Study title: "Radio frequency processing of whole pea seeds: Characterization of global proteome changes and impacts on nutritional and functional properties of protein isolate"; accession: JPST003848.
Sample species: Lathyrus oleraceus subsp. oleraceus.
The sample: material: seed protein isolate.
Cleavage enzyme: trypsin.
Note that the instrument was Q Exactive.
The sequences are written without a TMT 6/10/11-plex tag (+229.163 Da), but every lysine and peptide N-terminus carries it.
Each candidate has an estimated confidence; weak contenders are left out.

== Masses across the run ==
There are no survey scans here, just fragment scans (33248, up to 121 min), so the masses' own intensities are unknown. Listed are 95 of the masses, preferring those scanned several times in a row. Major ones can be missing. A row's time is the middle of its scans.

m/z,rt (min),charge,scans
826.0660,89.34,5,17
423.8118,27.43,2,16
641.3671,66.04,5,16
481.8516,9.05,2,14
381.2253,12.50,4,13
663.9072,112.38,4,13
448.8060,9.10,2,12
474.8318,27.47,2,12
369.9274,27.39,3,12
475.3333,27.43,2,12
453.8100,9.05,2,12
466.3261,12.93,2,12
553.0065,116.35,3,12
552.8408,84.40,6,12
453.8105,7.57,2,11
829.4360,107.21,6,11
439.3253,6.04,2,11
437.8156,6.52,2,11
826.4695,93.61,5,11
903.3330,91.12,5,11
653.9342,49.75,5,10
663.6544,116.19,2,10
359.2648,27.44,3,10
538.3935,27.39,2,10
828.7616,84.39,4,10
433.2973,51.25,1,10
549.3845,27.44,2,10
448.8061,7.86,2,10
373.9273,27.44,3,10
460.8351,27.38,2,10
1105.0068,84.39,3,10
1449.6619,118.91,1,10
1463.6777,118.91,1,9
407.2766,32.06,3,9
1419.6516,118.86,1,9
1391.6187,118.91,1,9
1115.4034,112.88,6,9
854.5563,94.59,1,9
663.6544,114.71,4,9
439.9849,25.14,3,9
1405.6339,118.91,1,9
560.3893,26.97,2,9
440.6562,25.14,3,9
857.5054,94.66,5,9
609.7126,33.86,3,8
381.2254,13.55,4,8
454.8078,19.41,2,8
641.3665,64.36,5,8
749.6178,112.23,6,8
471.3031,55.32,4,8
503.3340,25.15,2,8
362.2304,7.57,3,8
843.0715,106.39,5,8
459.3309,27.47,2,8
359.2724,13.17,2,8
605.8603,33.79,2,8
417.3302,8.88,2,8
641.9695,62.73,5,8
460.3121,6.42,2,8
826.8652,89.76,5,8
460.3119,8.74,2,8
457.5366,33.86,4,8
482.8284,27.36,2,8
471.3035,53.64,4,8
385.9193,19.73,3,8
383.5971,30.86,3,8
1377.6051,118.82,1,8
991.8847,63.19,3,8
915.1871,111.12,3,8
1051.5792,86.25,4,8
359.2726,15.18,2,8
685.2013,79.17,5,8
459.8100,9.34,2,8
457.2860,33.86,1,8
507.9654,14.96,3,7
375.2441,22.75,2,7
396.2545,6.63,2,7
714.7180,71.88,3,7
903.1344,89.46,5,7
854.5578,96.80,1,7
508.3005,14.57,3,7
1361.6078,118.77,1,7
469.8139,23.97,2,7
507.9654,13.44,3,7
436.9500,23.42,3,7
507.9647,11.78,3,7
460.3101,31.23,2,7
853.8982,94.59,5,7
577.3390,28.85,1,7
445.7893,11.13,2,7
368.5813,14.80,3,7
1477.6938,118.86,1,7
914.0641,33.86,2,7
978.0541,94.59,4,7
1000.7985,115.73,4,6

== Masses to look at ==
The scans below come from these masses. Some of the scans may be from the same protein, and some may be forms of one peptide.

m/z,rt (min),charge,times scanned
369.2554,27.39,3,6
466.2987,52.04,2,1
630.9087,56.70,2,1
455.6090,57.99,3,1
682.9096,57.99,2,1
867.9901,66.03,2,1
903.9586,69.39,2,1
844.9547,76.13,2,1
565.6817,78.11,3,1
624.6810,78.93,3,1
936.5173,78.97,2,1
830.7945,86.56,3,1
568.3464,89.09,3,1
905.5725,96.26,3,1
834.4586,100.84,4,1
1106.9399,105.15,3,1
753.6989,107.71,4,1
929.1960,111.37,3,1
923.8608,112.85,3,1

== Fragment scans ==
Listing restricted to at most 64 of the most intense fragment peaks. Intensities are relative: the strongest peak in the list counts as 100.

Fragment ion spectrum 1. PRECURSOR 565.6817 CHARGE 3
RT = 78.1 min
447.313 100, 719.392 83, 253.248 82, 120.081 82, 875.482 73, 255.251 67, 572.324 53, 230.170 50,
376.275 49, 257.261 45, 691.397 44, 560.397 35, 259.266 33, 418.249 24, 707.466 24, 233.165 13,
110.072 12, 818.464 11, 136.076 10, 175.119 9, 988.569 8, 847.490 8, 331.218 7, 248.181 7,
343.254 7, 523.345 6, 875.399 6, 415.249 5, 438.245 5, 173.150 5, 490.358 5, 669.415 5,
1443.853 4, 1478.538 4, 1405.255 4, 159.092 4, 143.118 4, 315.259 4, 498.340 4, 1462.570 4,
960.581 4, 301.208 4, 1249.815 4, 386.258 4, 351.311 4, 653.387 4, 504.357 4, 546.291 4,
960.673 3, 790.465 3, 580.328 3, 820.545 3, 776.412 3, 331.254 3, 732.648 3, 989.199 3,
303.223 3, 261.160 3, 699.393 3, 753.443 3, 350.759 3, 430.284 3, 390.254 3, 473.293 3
Likeliest peptide: TSPGFVGLFLAK
Estimated confidence: very high, 99%
Other candidates: none close
Explained peaks: 120.081 (imm. F), 230.170 (whole tag), 233.165 (int(LF-CO)), 261.160 (int(LF)), 303.223 (a1), 331.218 (b1), 376.275 (y1), 390.254 (a2), 418.249 (b2), 430.284 (y2-NH3), 447.313 (y2), 560.397 (y3), 572.324 (b4), 691.397 (a5), 707.466 (y4), 719.392 (b5), 790.465 (a6), 818.464 (b6), 820.545 (y5), 847.490 (a7), 875.482 (b7), 988.569 (b8)

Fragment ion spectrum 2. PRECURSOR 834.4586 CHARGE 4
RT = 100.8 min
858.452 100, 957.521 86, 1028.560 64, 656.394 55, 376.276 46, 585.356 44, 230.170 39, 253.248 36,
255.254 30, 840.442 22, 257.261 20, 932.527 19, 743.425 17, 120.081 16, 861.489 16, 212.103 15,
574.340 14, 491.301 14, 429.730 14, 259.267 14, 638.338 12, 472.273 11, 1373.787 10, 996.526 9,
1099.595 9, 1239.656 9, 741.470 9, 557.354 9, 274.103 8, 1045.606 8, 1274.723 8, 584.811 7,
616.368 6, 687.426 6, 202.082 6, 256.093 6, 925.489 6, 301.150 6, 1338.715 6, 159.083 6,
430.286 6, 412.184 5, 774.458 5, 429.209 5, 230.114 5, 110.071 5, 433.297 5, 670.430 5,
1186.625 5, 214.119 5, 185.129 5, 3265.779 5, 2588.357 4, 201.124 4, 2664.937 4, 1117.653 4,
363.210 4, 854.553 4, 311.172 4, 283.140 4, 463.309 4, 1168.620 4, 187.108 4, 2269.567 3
Likeliest peptide: NAGIASDVAASALVGASNVVGTAIASSLM[Oxidation]DK
Estimated confidence: very high, 99%
Other candidates: none close
Explained peaks: 185.129 (int(IA)), 201.124 (int(SL)), 202.082 (int(SN)), 212.103 (int(AAS-H2O)), 214.119 (int(NV)), 230.114 (int(AAS)), 230.170 (whole tag), 256.093 (int(ASD-H2O)), 274.103 (int(ASD)), 283.140 (int(SNV-H2O)), 301.150 (int(SNV)), 376.276 (y1), 472.273 (b3), 491.301 (y2), 574.340 (y3-CH4SO), 585.356 (b4), 638.338 (y3), 656.394 (b5), 687.426 (y4-CH4SO), 743.425 (b6), 774.458 (y5-CH4SO), 840.442 (b7-H2O), 858.452 (b7), 861.489 (y6-CH4SO), 925.489 (y6), 932.527 (y7-CH4SO), 957.521 (b8), 996.526 (y7), 1028.560 (b9), 1045.606 (y8-CH4SO), 1099.595 (b10), 1168.620 (b11-H2O), 1186.625 (b11), 1239.656 (b12-H2O), 1274.723 (y11-CH4SO), 1338.715 (y11), 1373.787 (y12-CH4SO)

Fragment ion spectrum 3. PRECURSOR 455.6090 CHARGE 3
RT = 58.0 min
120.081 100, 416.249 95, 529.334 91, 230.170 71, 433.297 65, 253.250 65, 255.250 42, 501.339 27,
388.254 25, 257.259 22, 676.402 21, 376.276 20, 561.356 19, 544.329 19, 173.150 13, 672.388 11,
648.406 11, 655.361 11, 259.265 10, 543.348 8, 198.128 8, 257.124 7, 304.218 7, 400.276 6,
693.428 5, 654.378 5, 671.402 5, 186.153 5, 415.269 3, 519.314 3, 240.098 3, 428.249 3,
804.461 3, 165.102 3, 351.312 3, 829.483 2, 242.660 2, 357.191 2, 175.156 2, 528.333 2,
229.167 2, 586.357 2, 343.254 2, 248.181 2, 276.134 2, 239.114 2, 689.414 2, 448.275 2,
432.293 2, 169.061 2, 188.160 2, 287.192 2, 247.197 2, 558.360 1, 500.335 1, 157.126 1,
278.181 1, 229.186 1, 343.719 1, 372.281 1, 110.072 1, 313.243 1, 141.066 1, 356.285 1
Likeliest peptide: WLFQQGK
Estimated confidence: very high, 99%
Other candidates: none close
Explained peaks: 120.081 (imm. F), 230.170 (whole tag), 257.124 (int(QQ)), 276.134 (int(FQ)), 376.276 (y1), 388.254 (a1), 416.249 (b1), 433.297 (y2), 501.339 (a2), 529.334 (b2), 543.348 (y3-H2O), 544.329 (y3-NH3), 561.356 (y3), 648.406 (a3), 671.402 (y4-H2O), 672.388 (y4-NH3), 676.402 (b3), 689.414 (y4), 804.461 (b4)

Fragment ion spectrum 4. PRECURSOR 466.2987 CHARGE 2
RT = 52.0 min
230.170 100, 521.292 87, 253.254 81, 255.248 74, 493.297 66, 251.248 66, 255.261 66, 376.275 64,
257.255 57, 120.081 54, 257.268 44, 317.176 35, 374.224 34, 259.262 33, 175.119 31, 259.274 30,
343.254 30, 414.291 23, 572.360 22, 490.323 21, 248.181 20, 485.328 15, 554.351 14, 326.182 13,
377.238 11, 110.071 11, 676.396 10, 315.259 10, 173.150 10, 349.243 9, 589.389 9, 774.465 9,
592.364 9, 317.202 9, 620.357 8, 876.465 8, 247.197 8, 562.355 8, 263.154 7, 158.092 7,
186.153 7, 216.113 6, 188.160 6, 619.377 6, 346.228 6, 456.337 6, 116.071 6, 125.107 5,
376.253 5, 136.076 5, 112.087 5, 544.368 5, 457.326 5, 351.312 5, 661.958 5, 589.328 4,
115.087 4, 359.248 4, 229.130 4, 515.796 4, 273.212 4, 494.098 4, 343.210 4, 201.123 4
Likeliest peptide: unassigned

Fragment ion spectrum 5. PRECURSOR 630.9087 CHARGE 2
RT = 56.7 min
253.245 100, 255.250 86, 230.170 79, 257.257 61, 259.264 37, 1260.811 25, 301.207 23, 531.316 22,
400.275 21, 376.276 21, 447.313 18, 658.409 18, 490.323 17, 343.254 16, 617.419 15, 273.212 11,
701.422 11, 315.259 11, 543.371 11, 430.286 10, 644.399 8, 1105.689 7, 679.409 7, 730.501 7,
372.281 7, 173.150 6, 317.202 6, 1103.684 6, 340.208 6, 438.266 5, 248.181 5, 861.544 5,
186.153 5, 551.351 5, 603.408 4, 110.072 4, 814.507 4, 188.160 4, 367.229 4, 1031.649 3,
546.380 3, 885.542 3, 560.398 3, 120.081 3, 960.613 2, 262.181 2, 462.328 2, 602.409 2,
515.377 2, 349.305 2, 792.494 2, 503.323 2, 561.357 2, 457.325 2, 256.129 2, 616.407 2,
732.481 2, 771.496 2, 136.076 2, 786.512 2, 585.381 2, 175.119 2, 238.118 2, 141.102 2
Likeliest peptide: AVMIGLAK
Estimated confidence: very high, 99%
Other candidates: none close
Explained peaks: 230.170 (whole tag), 273.212 (a1), 301.207 (b1), 372.281 (a2), 376.276 (y1), 400.275 (b2), 430.286 (y2-NH3), 447.313 (y2), 503.323 (a3), 531.316 (b3), 543.371 (y3-NH3), 560.398 (y3), 616.407 (a4), 617.419 (y4), 644.399 (b4), 701.422 (b5), 730.501 (y5), 786.512 (a6), 814.507 (b6), 861.544 (y6), 885.542 (b7), 960.613 (y7), 1260.811 (precursor)

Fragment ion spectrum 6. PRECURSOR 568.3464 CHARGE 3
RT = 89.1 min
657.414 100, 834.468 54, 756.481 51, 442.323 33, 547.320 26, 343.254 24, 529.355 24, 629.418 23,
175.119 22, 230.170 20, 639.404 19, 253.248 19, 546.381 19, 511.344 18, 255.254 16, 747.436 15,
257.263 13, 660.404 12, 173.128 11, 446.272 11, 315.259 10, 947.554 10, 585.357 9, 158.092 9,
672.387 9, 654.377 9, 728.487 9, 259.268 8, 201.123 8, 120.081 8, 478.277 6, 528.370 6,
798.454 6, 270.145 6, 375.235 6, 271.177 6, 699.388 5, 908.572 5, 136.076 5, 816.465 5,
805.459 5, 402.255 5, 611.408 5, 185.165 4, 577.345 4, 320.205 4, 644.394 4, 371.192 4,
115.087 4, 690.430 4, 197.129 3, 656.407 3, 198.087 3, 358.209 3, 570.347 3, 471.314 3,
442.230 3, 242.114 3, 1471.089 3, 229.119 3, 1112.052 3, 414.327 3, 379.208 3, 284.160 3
Likeliest peptide: LVSQVISSLTASLR
Estimated confidence: very high, 99%
Other candidates: none close
Explained peaks: 158.092 (y1-NH3), 173.128 (int(IS-CO)), 175.119 (y1), 201.123 (int(IS)), 230.170 (whole tag), 271.177 (y2-NH3), 315.259 (a1), 343.254 (b1), 358.209 (y3-NH3), 375.235 (y3), 414.327 (a2), 442.323 (b2), 446.272 (y4), 511.344 (b3-H2O), 529.355 (b3), 547.320 (y5), 629.418 (a4), 639.404 (b4-H2O), 657.414 (b4), 660.404 (y6), 728.487 (a5), 747.436 (y7), 756.481 (b5), 816.465 (y8-H2O), 834.468 (y8), 947.554 (y9)

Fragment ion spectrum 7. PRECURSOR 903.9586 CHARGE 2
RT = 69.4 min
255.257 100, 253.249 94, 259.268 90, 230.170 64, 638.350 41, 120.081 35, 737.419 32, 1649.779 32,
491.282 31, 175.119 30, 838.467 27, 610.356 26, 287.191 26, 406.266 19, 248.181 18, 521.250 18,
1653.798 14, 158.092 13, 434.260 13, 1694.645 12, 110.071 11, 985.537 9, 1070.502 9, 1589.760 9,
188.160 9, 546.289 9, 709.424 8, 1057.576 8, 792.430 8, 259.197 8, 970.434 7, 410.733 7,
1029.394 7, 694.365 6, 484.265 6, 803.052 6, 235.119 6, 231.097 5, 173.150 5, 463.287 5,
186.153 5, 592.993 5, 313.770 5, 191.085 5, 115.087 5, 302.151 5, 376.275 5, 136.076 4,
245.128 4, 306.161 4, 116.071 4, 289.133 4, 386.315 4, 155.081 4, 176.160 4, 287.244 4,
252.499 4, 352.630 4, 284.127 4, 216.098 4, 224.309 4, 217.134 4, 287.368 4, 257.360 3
Likeliest peptide: GFGFVTFATEQSMR
Estimated confidence: very high, 99%
Other candidates: none close
Explained peaks: 120.081 (imm. F), 158.092 (y1-NH3), 175.119 (y1), 230.170 (whole tag), 259.197 (a1), 287.191 (b1), 289.133 (y2-NH3), 306.161 (y2), 406.266 (a2), 434.260 (b2), 463.287 (a3), 491.282 (b3), 521.250 (y4), 610.356 (a4), 638.350 (b4), 709.424 (a5), 737.419 (b5), 838.467 (b6), 985.537 (b7), 1070.502 (y9)

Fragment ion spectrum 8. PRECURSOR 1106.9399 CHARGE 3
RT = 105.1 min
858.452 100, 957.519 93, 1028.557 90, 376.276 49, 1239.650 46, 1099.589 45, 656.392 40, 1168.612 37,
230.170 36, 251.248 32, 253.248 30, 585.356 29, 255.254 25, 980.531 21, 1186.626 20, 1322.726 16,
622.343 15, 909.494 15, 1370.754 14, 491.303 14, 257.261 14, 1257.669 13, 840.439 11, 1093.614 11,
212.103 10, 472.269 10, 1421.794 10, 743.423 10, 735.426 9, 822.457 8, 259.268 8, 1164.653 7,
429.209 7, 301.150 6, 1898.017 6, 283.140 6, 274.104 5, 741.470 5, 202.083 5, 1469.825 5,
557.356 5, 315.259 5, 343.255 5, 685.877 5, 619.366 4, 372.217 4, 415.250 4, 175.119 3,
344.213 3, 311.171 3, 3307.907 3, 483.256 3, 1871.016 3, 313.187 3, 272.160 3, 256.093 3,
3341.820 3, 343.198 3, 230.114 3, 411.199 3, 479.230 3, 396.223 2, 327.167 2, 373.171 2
Relative to scan 2, the neutral mass is about 16.01 Da lighter. Recurring here: scan 2's b6, b7, b8, b9, b10, b11, y1 and y2. Shifted by that mass: scan 2's y3 to 622.343, y6 to 909.494, y7 to 980.531, y11 to 1322.726.
Likeliest peptide: NAGIASDVAASALVGASNVVGTAIASSLMDK
Estimated confidence: very high, 99%
Other candidates: none close
Explained peaks: 202.083 (int(SN)), 212.103 (int(AAS-H2O)), 230.114 (int(AAS)), 230.170 (whole tag), 256.093 (int(ASD-H2O)), 272.160 (int(IAS)), 274.104 (int(ASD)), 283.140 (int(SNV-H2O)), 301.150 (int(SNV)), 313.187 (int(NVV)), 343.198 (int(ASAL)), 344.213 (b1), 373.171 (int(ASDV)), 376.276 (y1), 415.250 (b2), 472.269 (b3), 491.303 (y2), 585.356 (b4), 622.343 (y3), 656.392 (b5), 735.426 (y4), 743.423 (b6), 822.457 (y5), 840.439 (b7-H2O), 858.452 (b7), 909.494 (y6), 957.519 (b8), 980.531 (y7), 1028.557 (b9), 1093.614 (y8), 1099.589 (b10), 1164.653 (y9), 1168.612 (b11-H2O), 1186.626 (b11), 1239.650 (b12-H2O), 1257.669 (b12), 1322.726 (y11), 1370.754 (b13), 1421.794 (y12), 1469.825 (b14), 1898.017 (b19)

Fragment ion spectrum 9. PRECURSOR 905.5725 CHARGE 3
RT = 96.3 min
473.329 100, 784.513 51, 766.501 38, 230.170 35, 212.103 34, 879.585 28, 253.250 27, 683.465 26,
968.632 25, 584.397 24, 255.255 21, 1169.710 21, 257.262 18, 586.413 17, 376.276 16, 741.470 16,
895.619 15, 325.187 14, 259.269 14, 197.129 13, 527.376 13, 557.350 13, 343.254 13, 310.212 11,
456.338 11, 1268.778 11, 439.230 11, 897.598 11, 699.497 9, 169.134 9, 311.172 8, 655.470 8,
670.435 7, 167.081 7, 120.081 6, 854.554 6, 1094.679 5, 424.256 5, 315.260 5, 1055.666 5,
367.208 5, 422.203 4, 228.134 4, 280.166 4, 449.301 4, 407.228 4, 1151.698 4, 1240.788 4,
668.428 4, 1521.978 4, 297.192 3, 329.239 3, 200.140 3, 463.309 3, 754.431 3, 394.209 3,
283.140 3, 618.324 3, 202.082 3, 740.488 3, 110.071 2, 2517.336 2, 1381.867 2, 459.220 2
Likeliest peptide: LLAGVTIASGGVLPNINPVLLPK
Estimated confidence: moderate, 75%
Other candidates: none close
Explained peaks: 169.134 (int(PV-CO)), 197.129 (int(PV)), 200.140 (int(NI-CO)), 202.082 (int(SGG)), 212.103 (int(PN)), 228.134 (int(NI)), 230.170 (whole tag), 310.212 (int(VLP)), 311.172 (int(NPV)), 315.260 (a1), 325.187 (int(LPN)), 343.254 (b1), 376.276 (y1), 424.256 (int(VLPN)), 439.230 (int(PNIN)), 456.338 (b2), 473.329 (y2), 527.376 (b3), 584.397 (b4), 586.413 (y3), 655.470 (a5), 683.465 (b5), 699.497 (y4), 766.501 (b6-H2O), 784.513 (b6), 879.585 (b7-H2O), 895.619 (y6), 897.598 (b7), 968.632 (b8), 1055.666 (b9), 1151.698 (b11-H2O), 1169.710 (b11), 1240.788 (a12), 1268.778 (b12), 1381.867 (b13)

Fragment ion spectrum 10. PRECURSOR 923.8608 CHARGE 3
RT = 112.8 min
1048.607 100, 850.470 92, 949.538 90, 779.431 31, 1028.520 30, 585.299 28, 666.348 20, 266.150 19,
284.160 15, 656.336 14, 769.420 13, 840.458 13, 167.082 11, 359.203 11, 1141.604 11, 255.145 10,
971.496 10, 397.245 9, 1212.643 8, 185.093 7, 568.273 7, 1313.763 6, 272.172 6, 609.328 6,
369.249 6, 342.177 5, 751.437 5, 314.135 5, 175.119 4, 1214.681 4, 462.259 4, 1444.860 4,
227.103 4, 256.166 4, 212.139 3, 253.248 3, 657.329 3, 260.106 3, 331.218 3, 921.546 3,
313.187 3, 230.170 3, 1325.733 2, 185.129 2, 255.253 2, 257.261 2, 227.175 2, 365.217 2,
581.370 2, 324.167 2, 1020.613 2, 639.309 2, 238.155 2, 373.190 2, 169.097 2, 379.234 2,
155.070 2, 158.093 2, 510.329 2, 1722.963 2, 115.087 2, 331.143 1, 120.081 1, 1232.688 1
Likeliest peptide: TMFGIAVVPSVLLALGMAIAPESPR
Estimated confidence: very high, 99%
Other candidates: none close
Explained peaks: 120.081 (imm. F), 158.093 (y1-NH3), 167.082 (int(PS-H2O)), 169.097 (int(AP)), 175.119 (y1), 185.093 (int(PS)), 185.129 (int(IA)), 227.103 (int(PE)), 227.175 (int(LL)), 230.170 (whole tag), 255.145 (y2-NH3), 256.166 (int(AIA)), 260.106 (int(GMA)), 266.150 (int(VPS-H2O)), 272.172 (y2), 284.160 (int(VPS)), 314.135 (int(PES)), 331.218 (b1), 342.177 (y3-NH3), 359.203 (y3), 373.190 (int(ALGM)), 397.245 (int(PSVL)), 462.259 (b2), 510.329 (int(PSVLL)), 568.273 (y5-NH3), 581.370 (int(PSVLLA)), 585.299 (y5), 609.328 (b3), 639.309 (y6-NH3), 656.336 (y6), 666.348 (b4), 751.437 (a5), 769.420 (y7), 779.431 (b5), 840.458 (y8), 850.470 (b6), 921.546 (a7), 949.538 (b7), 971.496 (y9), 1020.613 (a8), 1028.520 (y10), 1048.607 (b8), 1141.604 (y11), 1212.643 (y12), 1214.681 (b10-H2O), 1232.688 (b10), 1325.733 (y13)

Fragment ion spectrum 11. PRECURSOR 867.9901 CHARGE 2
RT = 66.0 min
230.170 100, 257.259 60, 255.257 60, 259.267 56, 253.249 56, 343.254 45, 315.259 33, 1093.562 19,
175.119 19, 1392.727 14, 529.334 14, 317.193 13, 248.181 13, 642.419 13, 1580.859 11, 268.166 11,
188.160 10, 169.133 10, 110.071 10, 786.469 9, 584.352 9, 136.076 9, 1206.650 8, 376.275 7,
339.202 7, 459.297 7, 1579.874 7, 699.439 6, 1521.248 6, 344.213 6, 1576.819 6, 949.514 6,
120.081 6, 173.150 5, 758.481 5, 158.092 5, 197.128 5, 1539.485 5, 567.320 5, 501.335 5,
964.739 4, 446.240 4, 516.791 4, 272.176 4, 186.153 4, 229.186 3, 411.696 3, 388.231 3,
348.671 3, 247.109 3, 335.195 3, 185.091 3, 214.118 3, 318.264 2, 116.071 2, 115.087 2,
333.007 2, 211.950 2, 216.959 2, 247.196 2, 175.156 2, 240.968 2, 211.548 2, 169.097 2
Likeliest peptide: IWLGSYTTPVAAAR
Estimated confidence: very high, 99%
Other candidates: none close
Explained peaks: 136.076 (imm. Y), 158.092 (y1-NH3), 175.119 (y1), 214.118 (int(AAA)), 230.170 (whole tag), 268.166 (int(PVA)), 315.259 (a1), 317.193 (y3), 339.202 (int(PVAA)), 343.254 (b1), 388.231 (y4), 501.335 (a2), 529.334 (b2), 567.320 (y6-NH3), 584.352 (y6), 642.419 (b3), 699.439 (b4), 758.481 (a5), 786.469 (b5), 949.514 (y9), 1093.562 (y11), 1206.650 (y12), 1392.727 (y13)

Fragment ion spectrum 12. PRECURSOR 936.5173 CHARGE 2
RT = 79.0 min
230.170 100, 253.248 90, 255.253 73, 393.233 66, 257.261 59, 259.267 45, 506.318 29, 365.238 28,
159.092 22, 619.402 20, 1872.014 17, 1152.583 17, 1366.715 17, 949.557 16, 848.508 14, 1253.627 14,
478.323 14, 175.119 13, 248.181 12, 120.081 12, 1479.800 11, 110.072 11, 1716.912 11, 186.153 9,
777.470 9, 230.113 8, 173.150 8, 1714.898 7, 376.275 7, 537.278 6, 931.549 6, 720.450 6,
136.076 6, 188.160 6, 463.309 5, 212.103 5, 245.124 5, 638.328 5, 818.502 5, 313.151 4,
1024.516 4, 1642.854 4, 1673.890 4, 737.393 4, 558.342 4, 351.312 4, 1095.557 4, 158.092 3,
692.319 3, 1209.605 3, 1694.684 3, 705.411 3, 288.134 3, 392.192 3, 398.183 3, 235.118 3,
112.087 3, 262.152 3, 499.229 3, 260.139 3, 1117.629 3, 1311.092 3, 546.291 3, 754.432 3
Likeliest peptide: YILTGATWVTGAFSR
Estimated confidence: very high, 99%
Other candidates: none close
Explained peaks: 112.087 (imm. R-NH3), 120.081 (imm. F), 136.076 (imm. Y), 158.092 (y1-NH3), 159.092 (imm. W), 175.119 (y1), 212.103 (int(TGA-H2O)), 230.113 (int(TGA)), 230.170 (whole tag), 245.124 (y2-NH3), 260.139 (int(TW-CO)), 262.152 (y2), 288.134 (int(TW)), 365.238 (a1), 392.192 (y3-NH3), 393.233 (b1), 478.323 (a2), 506.318 (b2), 537.278 (y5), 619.402 (b3), 638.328 (y6), 720.450 (b4), 737.393 (y7), 777.470 (b5), 848.508 (b6), 931.549 (b7-H2O), 949.557 (b7), 1024.516 (y9), 1095.557 (y10), 1117.629 (b8-H2O), 1152.583 (y11), 1253.627 (y12), 1366.715 (y13), 1479.800 (y14), 1872.014 (precursor)

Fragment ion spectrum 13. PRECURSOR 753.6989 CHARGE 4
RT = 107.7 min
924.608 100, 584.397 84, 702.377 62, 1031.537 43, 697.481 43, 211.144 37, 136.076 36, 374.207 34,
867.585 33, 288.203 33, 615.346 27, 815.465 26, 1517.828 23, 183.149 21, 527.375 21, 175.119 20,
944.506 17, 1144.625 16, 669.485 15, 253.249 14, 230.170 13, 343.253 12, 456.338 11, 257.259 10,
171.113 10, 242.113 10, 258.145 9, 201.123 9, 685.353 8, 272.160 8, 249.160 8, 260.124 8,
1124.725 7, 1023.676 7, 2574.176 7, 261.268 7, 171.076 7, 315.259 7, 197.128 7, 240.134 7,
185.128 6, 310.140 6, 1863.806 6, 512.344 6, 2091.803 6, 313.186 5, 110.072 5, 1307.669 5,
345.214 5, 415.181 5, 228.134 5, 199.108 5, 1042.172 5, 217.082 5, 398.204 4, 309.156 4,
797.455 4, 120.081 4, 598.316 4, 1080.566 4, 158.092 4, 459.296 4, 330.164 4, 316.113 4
Likeliest peptide: LLAGIGIGVTSAIVPLYISEISPTEIR
Estimated confidence: very high, 99%
Other candidates: none close
Explained peaks: 136.076 (imm. Y), 158.092 (y1-NH3), 171.113 (int(GI)), 175.119 (y1), 183.149 (int(PL-CO)), 185.128 (int(LA)), 197.128 (int(VP)), 199.108 (int(PT)), 201.123 (int(VT)), 211.144 (int(PL)), 217.082 (int(SE)), 228.134 (int(GIG)), 230.170 (whole tag), 240.134 (int(GVT-H2O)), 242.113 (int(TSA-H2O)), 258.145 (int(GVT)), 260.124 (int(TSA)), 272.160 (int(SAI)), 288.203 (y2), 315.259 (a1), 330.164 (int(ISE)), 343.253 (b1), 374.207 (int(PLY)), 415.181 (int(SPTE)), 456.338 (b2), 527.375 (b3), 584.397 (b4), 598.316 (y5-NH3), 615.346 (y5), 669.485 (a5), 685.353 (y6-NH3), 697.481 (b5), 702.377 (y6), 797.455 (y7-H2O), 815.465 (y7), 867.585 (b7), 924.608 (b8), 944.506 (y8), 1023.676 (b9), 1031.537 (y9), 1124.725 (b10), 1144.625 (y10), 1517.828 (y13)

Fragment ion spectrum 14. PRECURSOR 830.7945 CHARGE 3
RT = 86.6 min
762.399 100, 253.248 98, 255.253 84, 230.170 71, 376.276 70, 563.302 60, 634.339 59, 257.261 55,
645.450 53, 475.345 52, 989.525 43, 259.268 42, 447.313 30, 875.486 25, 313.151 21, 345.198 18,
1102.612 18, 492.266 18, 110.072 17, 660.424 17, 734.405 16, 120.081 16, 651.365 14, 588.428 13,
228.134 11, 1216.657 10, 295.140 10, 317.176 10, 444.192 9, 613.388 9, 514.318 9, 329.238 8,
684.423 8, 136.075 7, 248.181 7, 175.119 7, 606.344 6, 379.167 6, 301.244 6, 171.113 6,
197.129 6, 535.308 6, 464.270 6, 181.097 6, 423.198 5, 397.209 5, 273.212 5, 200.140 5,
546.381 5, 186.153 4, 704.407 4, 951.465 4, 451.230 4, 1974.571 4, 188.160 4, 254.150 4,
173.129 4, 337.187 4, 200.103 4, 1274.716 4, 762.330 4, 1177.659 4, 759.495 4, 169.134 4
Likeliest peptide: DFAAQINLNPTNMWGIVK
Estimated confidence: very high, 99%
Other candidates: none close
Explained peaks: 120.081 (imm. F), 171.113 (int(GI)), 200.103 (int(AQ)), 200.140 (int(IN-CO)), 228.134 (int(IN)), 230.170 (whole tag), 295.140 (int(NPT-H2O)), 313.151 (int(NPT)), 345.198 (b1), 376.276 (y1), 444.192 (int(PTNM)), 464.270 (a2), 475.345 (y2), 492.266 (b2), 535.308 (a3), 563.302 (b3), 588.428 (y3), 606.344 (a4), 634.339 (b4), 645.450 (y4), 734.405 (a5), 762.399 (b5), 875.486 (b6), 989.525 (b7), 1102.612 (b8), 1177.659 (y8), 1216.657 (b9), 1274.716 (y9)

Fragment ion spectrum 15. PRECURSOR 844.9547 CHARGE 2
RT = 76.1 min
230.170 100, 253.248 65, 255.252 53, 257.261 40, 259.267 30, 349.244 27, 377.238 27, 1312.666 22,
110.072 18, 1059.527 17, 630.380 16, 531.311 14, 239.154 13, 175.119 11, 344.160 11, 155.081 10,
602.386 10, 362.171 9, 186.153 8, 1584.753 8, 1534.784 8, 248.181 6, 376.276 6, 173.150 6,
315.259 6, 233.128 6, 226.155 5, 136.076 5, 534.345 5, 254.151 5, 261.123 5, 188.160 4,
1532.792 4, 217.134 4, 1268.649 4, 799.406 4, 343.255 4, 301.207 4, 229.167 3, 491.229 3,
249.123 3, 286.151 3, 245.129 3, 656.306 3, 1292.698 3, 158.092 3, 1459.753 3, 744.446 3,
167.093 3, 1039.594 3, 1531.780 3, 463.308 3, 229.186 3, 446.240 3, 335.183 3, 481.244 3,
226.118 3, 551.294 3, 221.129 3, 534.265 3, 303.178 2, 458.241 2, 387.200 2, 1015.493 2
Likeliest peptide: FPGVPYTFFTQR
Estimated confidence: very high, 99%
Other candidates: none close
Explained peaks: 136.076 (imm. Y), 158.092 (y1-NH3), 175.119 (y1), 230.170 (whole tag), 254.151 (int(PGV)), 286.151 (y2-NH3), 303.178 (y2), 344.160 (int(PYT-H2O)), 349.244 (a1), 362.171 (int(PYT)), 377.238 (b1), 387.200 (y3-NH3), 531.311 (b3), 534.265 (y4-NH3), 551.294 (y4), 602.386 (a4), 630.380 (b4), 656.306 (int(PYTFF)), 799.406 (y6), 1059.527 (y8), 1312.666 (y11)

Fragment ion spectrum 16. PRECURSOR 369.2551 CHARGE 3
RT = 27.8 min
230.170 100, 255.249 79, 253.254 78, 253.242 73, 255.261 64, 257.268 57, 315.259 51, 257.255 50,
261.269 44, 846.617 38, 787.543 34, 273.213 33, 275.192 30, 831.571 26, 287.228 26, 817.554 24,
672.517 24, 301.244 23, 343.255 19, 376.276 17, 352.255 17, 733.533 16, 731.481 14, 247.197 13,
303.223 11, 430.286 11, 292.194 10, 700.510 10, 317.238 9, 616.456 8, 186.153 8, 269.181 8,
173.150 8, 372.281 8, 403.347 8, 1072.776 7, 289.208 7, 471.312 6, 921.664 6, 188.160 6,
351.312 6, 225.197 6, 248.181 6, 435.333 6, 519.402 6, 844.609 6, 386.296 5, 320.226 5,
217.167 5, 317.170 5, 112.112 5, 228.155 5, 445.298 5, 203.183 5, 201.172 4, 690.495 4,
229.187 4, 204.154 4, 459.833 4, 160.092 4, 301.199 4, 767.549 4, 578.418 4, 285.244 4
Likeliest peptide: none found

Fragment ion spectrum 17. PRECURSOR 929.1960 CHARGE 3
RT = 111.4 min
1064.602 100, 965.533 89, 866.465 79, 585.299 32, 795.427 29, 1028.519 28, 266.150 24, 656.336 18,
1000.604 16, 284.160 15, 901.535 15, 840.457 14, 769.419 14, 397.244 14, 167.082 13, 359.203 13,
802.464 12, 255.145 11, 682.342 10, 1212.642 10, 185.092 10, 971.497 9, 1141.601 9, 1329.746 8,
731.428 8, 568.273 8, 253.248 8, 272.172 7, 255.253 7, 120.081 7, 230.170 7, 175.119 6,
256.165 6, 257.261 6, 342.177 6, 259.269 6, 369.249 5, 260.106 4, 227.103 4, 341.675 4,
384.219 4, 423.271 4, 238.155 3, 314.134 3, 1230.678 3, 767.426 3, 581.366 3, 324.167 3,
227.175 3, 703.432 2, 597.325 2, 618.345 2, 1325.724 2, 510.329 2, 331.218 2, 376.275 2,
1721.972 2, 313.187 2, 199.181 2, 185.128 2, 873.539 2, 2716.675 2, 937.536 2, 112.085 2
Against scan 10, the neutral mass is about 16.01 Da heavier. Recurring here: scan 10's y6, y7, y8, y9, y10, y11, y12 and y13. Shifted by that mass: that scan's b4 to 682.342, b5 to 795.427, b6 to 866.465, b7 to 965.533, b8 to 1064.602.
Likeliest peptide: TM[Oxidation]FGIAVVPSVLLALGMAIAPESPR
Estimated confidence: very high, 99%
Other candidates: none close
Explained peaks: 120.081 (imm. F), 167.082 (int(PS-H2O)), 175.119 (y1), 185.092 (int(PS)), 185.128 (int(IA)), 199.181 (int(LL-CO)), 227.103 (int(PE)), 227.175 (int(LL)), 230.170 (whole tag), 255.145 (y2-NH3), 256.165 (int(AIA)), 260.106 (int(GMA)), 266.150 (int(VPS-H2O)), 272.172 (y2), 284.160 (int(VPS)), 314.134 (int(PES)), 331.218 (b1), 342.177 (y3-NH3), 359.203 (y3), 397.244 (int(PSVL)), 510.329 (int(PSVLL)), 568.273 (y5-NH3), 581.366 (int(PSVLLA)), 585.299 (y5), 597.325 (a3), 618.345 (b4-CH4SO), 656.336 (y6), 682.342 (b4), 731.428 (b5-CH4SO), 769.419 (y7), 795.427 (b5), 802.464 (b6-CH4SO), 840.457 (y8), 866.465 (b6), 901.535 (b7-CH4SO), 937.536 (a7), 965.533 (b7), 971.497 (y9), 1000.604 (b8-CH4SO), 1028.519 (y10), 1064.602 (b8), 1141.601 (y11), 1212.642 (y12), 1230.678 (b10-H2O), 1325.724 (y13), 1329.746 (b11-H2O), 1721.972 (y17)

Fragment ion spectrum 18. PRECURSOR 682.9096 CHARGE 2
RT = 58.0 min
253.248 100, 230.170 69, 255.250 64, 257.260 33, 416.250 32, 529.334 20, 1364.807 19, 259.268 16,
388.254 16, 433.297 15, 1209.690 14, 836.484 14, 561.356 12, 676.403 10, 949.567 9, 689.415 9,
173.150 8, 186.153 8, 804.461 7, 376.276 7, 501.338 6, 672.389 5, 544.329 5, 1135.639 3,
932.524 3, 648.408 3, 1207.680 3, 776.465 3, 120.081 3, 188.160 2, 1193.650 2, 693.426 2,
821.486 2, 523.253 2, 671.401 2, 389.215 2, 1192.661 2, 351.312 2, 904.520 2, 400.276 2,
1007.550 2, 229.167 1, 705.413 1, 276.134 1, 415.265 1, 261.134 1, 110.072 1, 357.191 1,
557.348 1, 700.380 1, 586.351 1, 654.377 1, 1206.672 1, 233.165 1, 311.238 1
The same neutral mass as scan 3, at another charge and at about the same time. Shared peaks include that scan's b1, b2, b3, b4, y1, y2, y3 and y4.
Likeliest peptide: WLFQQGK
Estimated confidence: very high, 99%
Other candidates: none close
Explained peaks: 120.081 (imm. F), 230.170 (whole tag), 376.276 (y1), 388.254 (a1), 389.215 (int(LFQ)), 416.250 (b1), 433.297 (y2), 501.338 (a2), 529.334 (b2), 544.329 (y3-NH3), 561.356 (y3), 648.408 (a3), 671.401 (y4-H2O), 672.389 (y4-NH3), 676.403 (b3), 689.415 (y4), 776.465 (a4), 804.461 (b4), 836.484 (y5), 904.520 (a5), 932.524 (b5), 949.567 (y6), 1364.807 (precursor)

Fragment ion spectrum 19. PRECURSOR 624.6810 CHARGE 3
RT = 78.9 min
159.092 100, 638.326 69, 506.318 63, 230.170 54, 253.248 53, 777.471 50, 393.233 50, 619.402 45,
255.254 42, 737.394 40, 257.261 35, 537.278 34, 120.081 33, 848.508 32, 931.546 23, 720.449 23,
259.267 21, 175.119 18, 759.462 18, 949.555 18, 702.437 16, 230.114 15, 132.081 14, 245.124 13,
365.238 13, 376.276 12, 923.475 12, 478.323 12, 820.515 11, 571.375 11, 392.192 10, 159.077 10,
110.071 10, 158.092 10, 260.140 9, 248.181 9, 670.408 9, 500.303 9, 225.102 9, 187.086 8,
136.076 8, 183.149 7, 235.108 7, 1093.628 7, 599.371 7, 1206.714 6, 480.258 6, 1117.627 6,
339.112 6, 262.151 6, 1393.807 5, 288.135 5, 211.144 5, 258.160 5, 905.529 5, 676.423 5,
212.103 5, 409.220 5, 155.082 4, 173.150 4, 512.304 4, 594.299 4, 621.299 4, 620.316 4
Same neutral mass as scan 12, at another charge and at about the same time. Recurring here: scan 12's b5, b6, b7, y1, y2, y5, y6 and y7.
Likeliest peptide: YILTGATWVTGAFSR
Estimated confidence: very high, 99%
Other candidates: none close
Explained peaks: 120.081 (imm. F), 136.076 (imm. Y), 158.092 (y1-NH3), 159.077 (int(TG)), 159.092 (imm. W), 175.119 (y1), 212.103 (int(TGA-H2O)), 230.114 (int(TGA)), 230.170 (whole tag), 235.108 (int(FS)), 245.124 (y2-NH3), 260.140 (y5-H2O 2+), 262.151 (y2), 288.135 (int(TW)), 365.238 (a1), 392.192 (y3-NH3), 393.233 (b1), 409.220 (y3), 478.323 (a2), 480.258 (y4), 506.318 (b2), 537.278 (y5), 619.402 (b3), 620.316 (y6-H2O), 621.299 (y6-NH3), 638.326 (y6), 702.437 (b4-H2O), 720.449 (b4), 737.394 (y7), 759.462 (b5-H2O), 777.471 (b5), 820.515 (a6), 848.508 (b6), 923.475 (y8), 931.546 (b7-H2O), 949.555 (b7), 1117.627 (b8-H2O)

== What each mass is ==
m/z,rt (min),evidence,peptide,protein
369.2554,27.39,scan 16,unknown,-
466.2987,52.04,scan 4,unknown,-
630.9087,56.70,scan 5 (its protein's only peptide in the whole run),AVMIGLAK,Enoyl reductase (ER) domain-containing protein (A0A9D4ZVF1) (rests on one peptide)
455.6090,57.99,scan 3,WLFQQGK,Major facilitator superfamily (MFS) profile domain-containing protein (A0A9D5BGL9)
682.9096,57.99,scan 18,WLFQQGK,Major facilitator superfamily (MFS) profile domain-containing protein (A0A9D5BGL9)
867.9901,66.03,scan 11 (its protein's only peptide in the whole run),IWLGSYTTPVAAAR,AP2/ERF domain-containing protein (A0A9D4WK23) (rests on one peptide)
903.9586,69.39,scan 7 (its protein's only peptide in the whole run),GFGFVTFATEQSMR,RRM domain-containing protein (A0A9D5A092) (rests on one peptide)
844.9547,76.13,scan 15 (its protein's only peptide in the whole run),FPGVPYTFFTQR,Phospholipase D (A0A9D4X3I6) (rests on one peptide)
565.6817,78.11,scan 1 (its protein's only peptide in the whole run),TSPGFVGLFLAK,xanthine dehydrogenase (A0A9D4X7D8) (rests on one peptide)
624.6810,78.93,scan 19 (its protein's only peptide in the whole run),YILTGATWVTGAFSR,RRM domain-containing protein (A0A9D4YEH8) (rests on one peptide)
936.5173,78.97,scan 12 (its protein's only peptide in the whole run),YILTGATWVTGAFSR,RRM domain-containing protein (A0A9D4YEH8) (rests on one peptide)
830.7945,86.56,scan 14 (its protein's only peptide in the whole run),DFAAQINLNPTNMWGIVK,Eukaryotic translation initiation factor 3 subunit D (A0A9D4XPX7) (rests on one peptide)
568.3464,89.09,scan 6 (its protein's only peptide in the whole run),LVSQVISSLTASLR,TUBA1 (rests on one peptide)
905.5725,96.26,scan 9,LLAGVTIASGGVLPNINPVLLPK (uncertain),-
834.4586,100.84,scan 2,NAGIASDVAASALVGASNVVGTAIASSLM[Oxidation]DK,Major facilitator superfamily (MFS) profile domain-containing protein (A0A9D5BGL9)
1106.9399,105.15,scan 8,NAGIASDVAASALVGASNVVGTAIASSLMDK,Major facilitator superfamily (MFS) profile domain-containing protein (A0A9D5BGL9)
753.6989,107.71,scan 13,LLAGIGIGVTSAIVPLYISEISPTEIR,Major facilitator superfamily (MFS) profile domain-containing protein (A0A9D5BGL9)
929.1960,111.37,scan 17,TM[Oxidation]FGIAVVPSVLLALGMAIAPESPR,Major facilitator superfamily (MFS) profile domain-containing protein (A0A9D5BGL9)
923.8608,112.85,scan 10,TMFGIAVVPSVLLALGMAIAPESPR,Major facilitator superfamily (MFS) profile domain-containing protein (A0A9D5BGL9)

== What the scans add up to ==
- Scans 2, 3, 8, 10, 13, 17 and 18: 4 peptides of Major facilitator superfamily (MFS) profile domain-containing protein (KIW84_012097, A0A9D5BGL9). These scans cover residues 209-235, 269-300 and 378-408 of its 550 residues.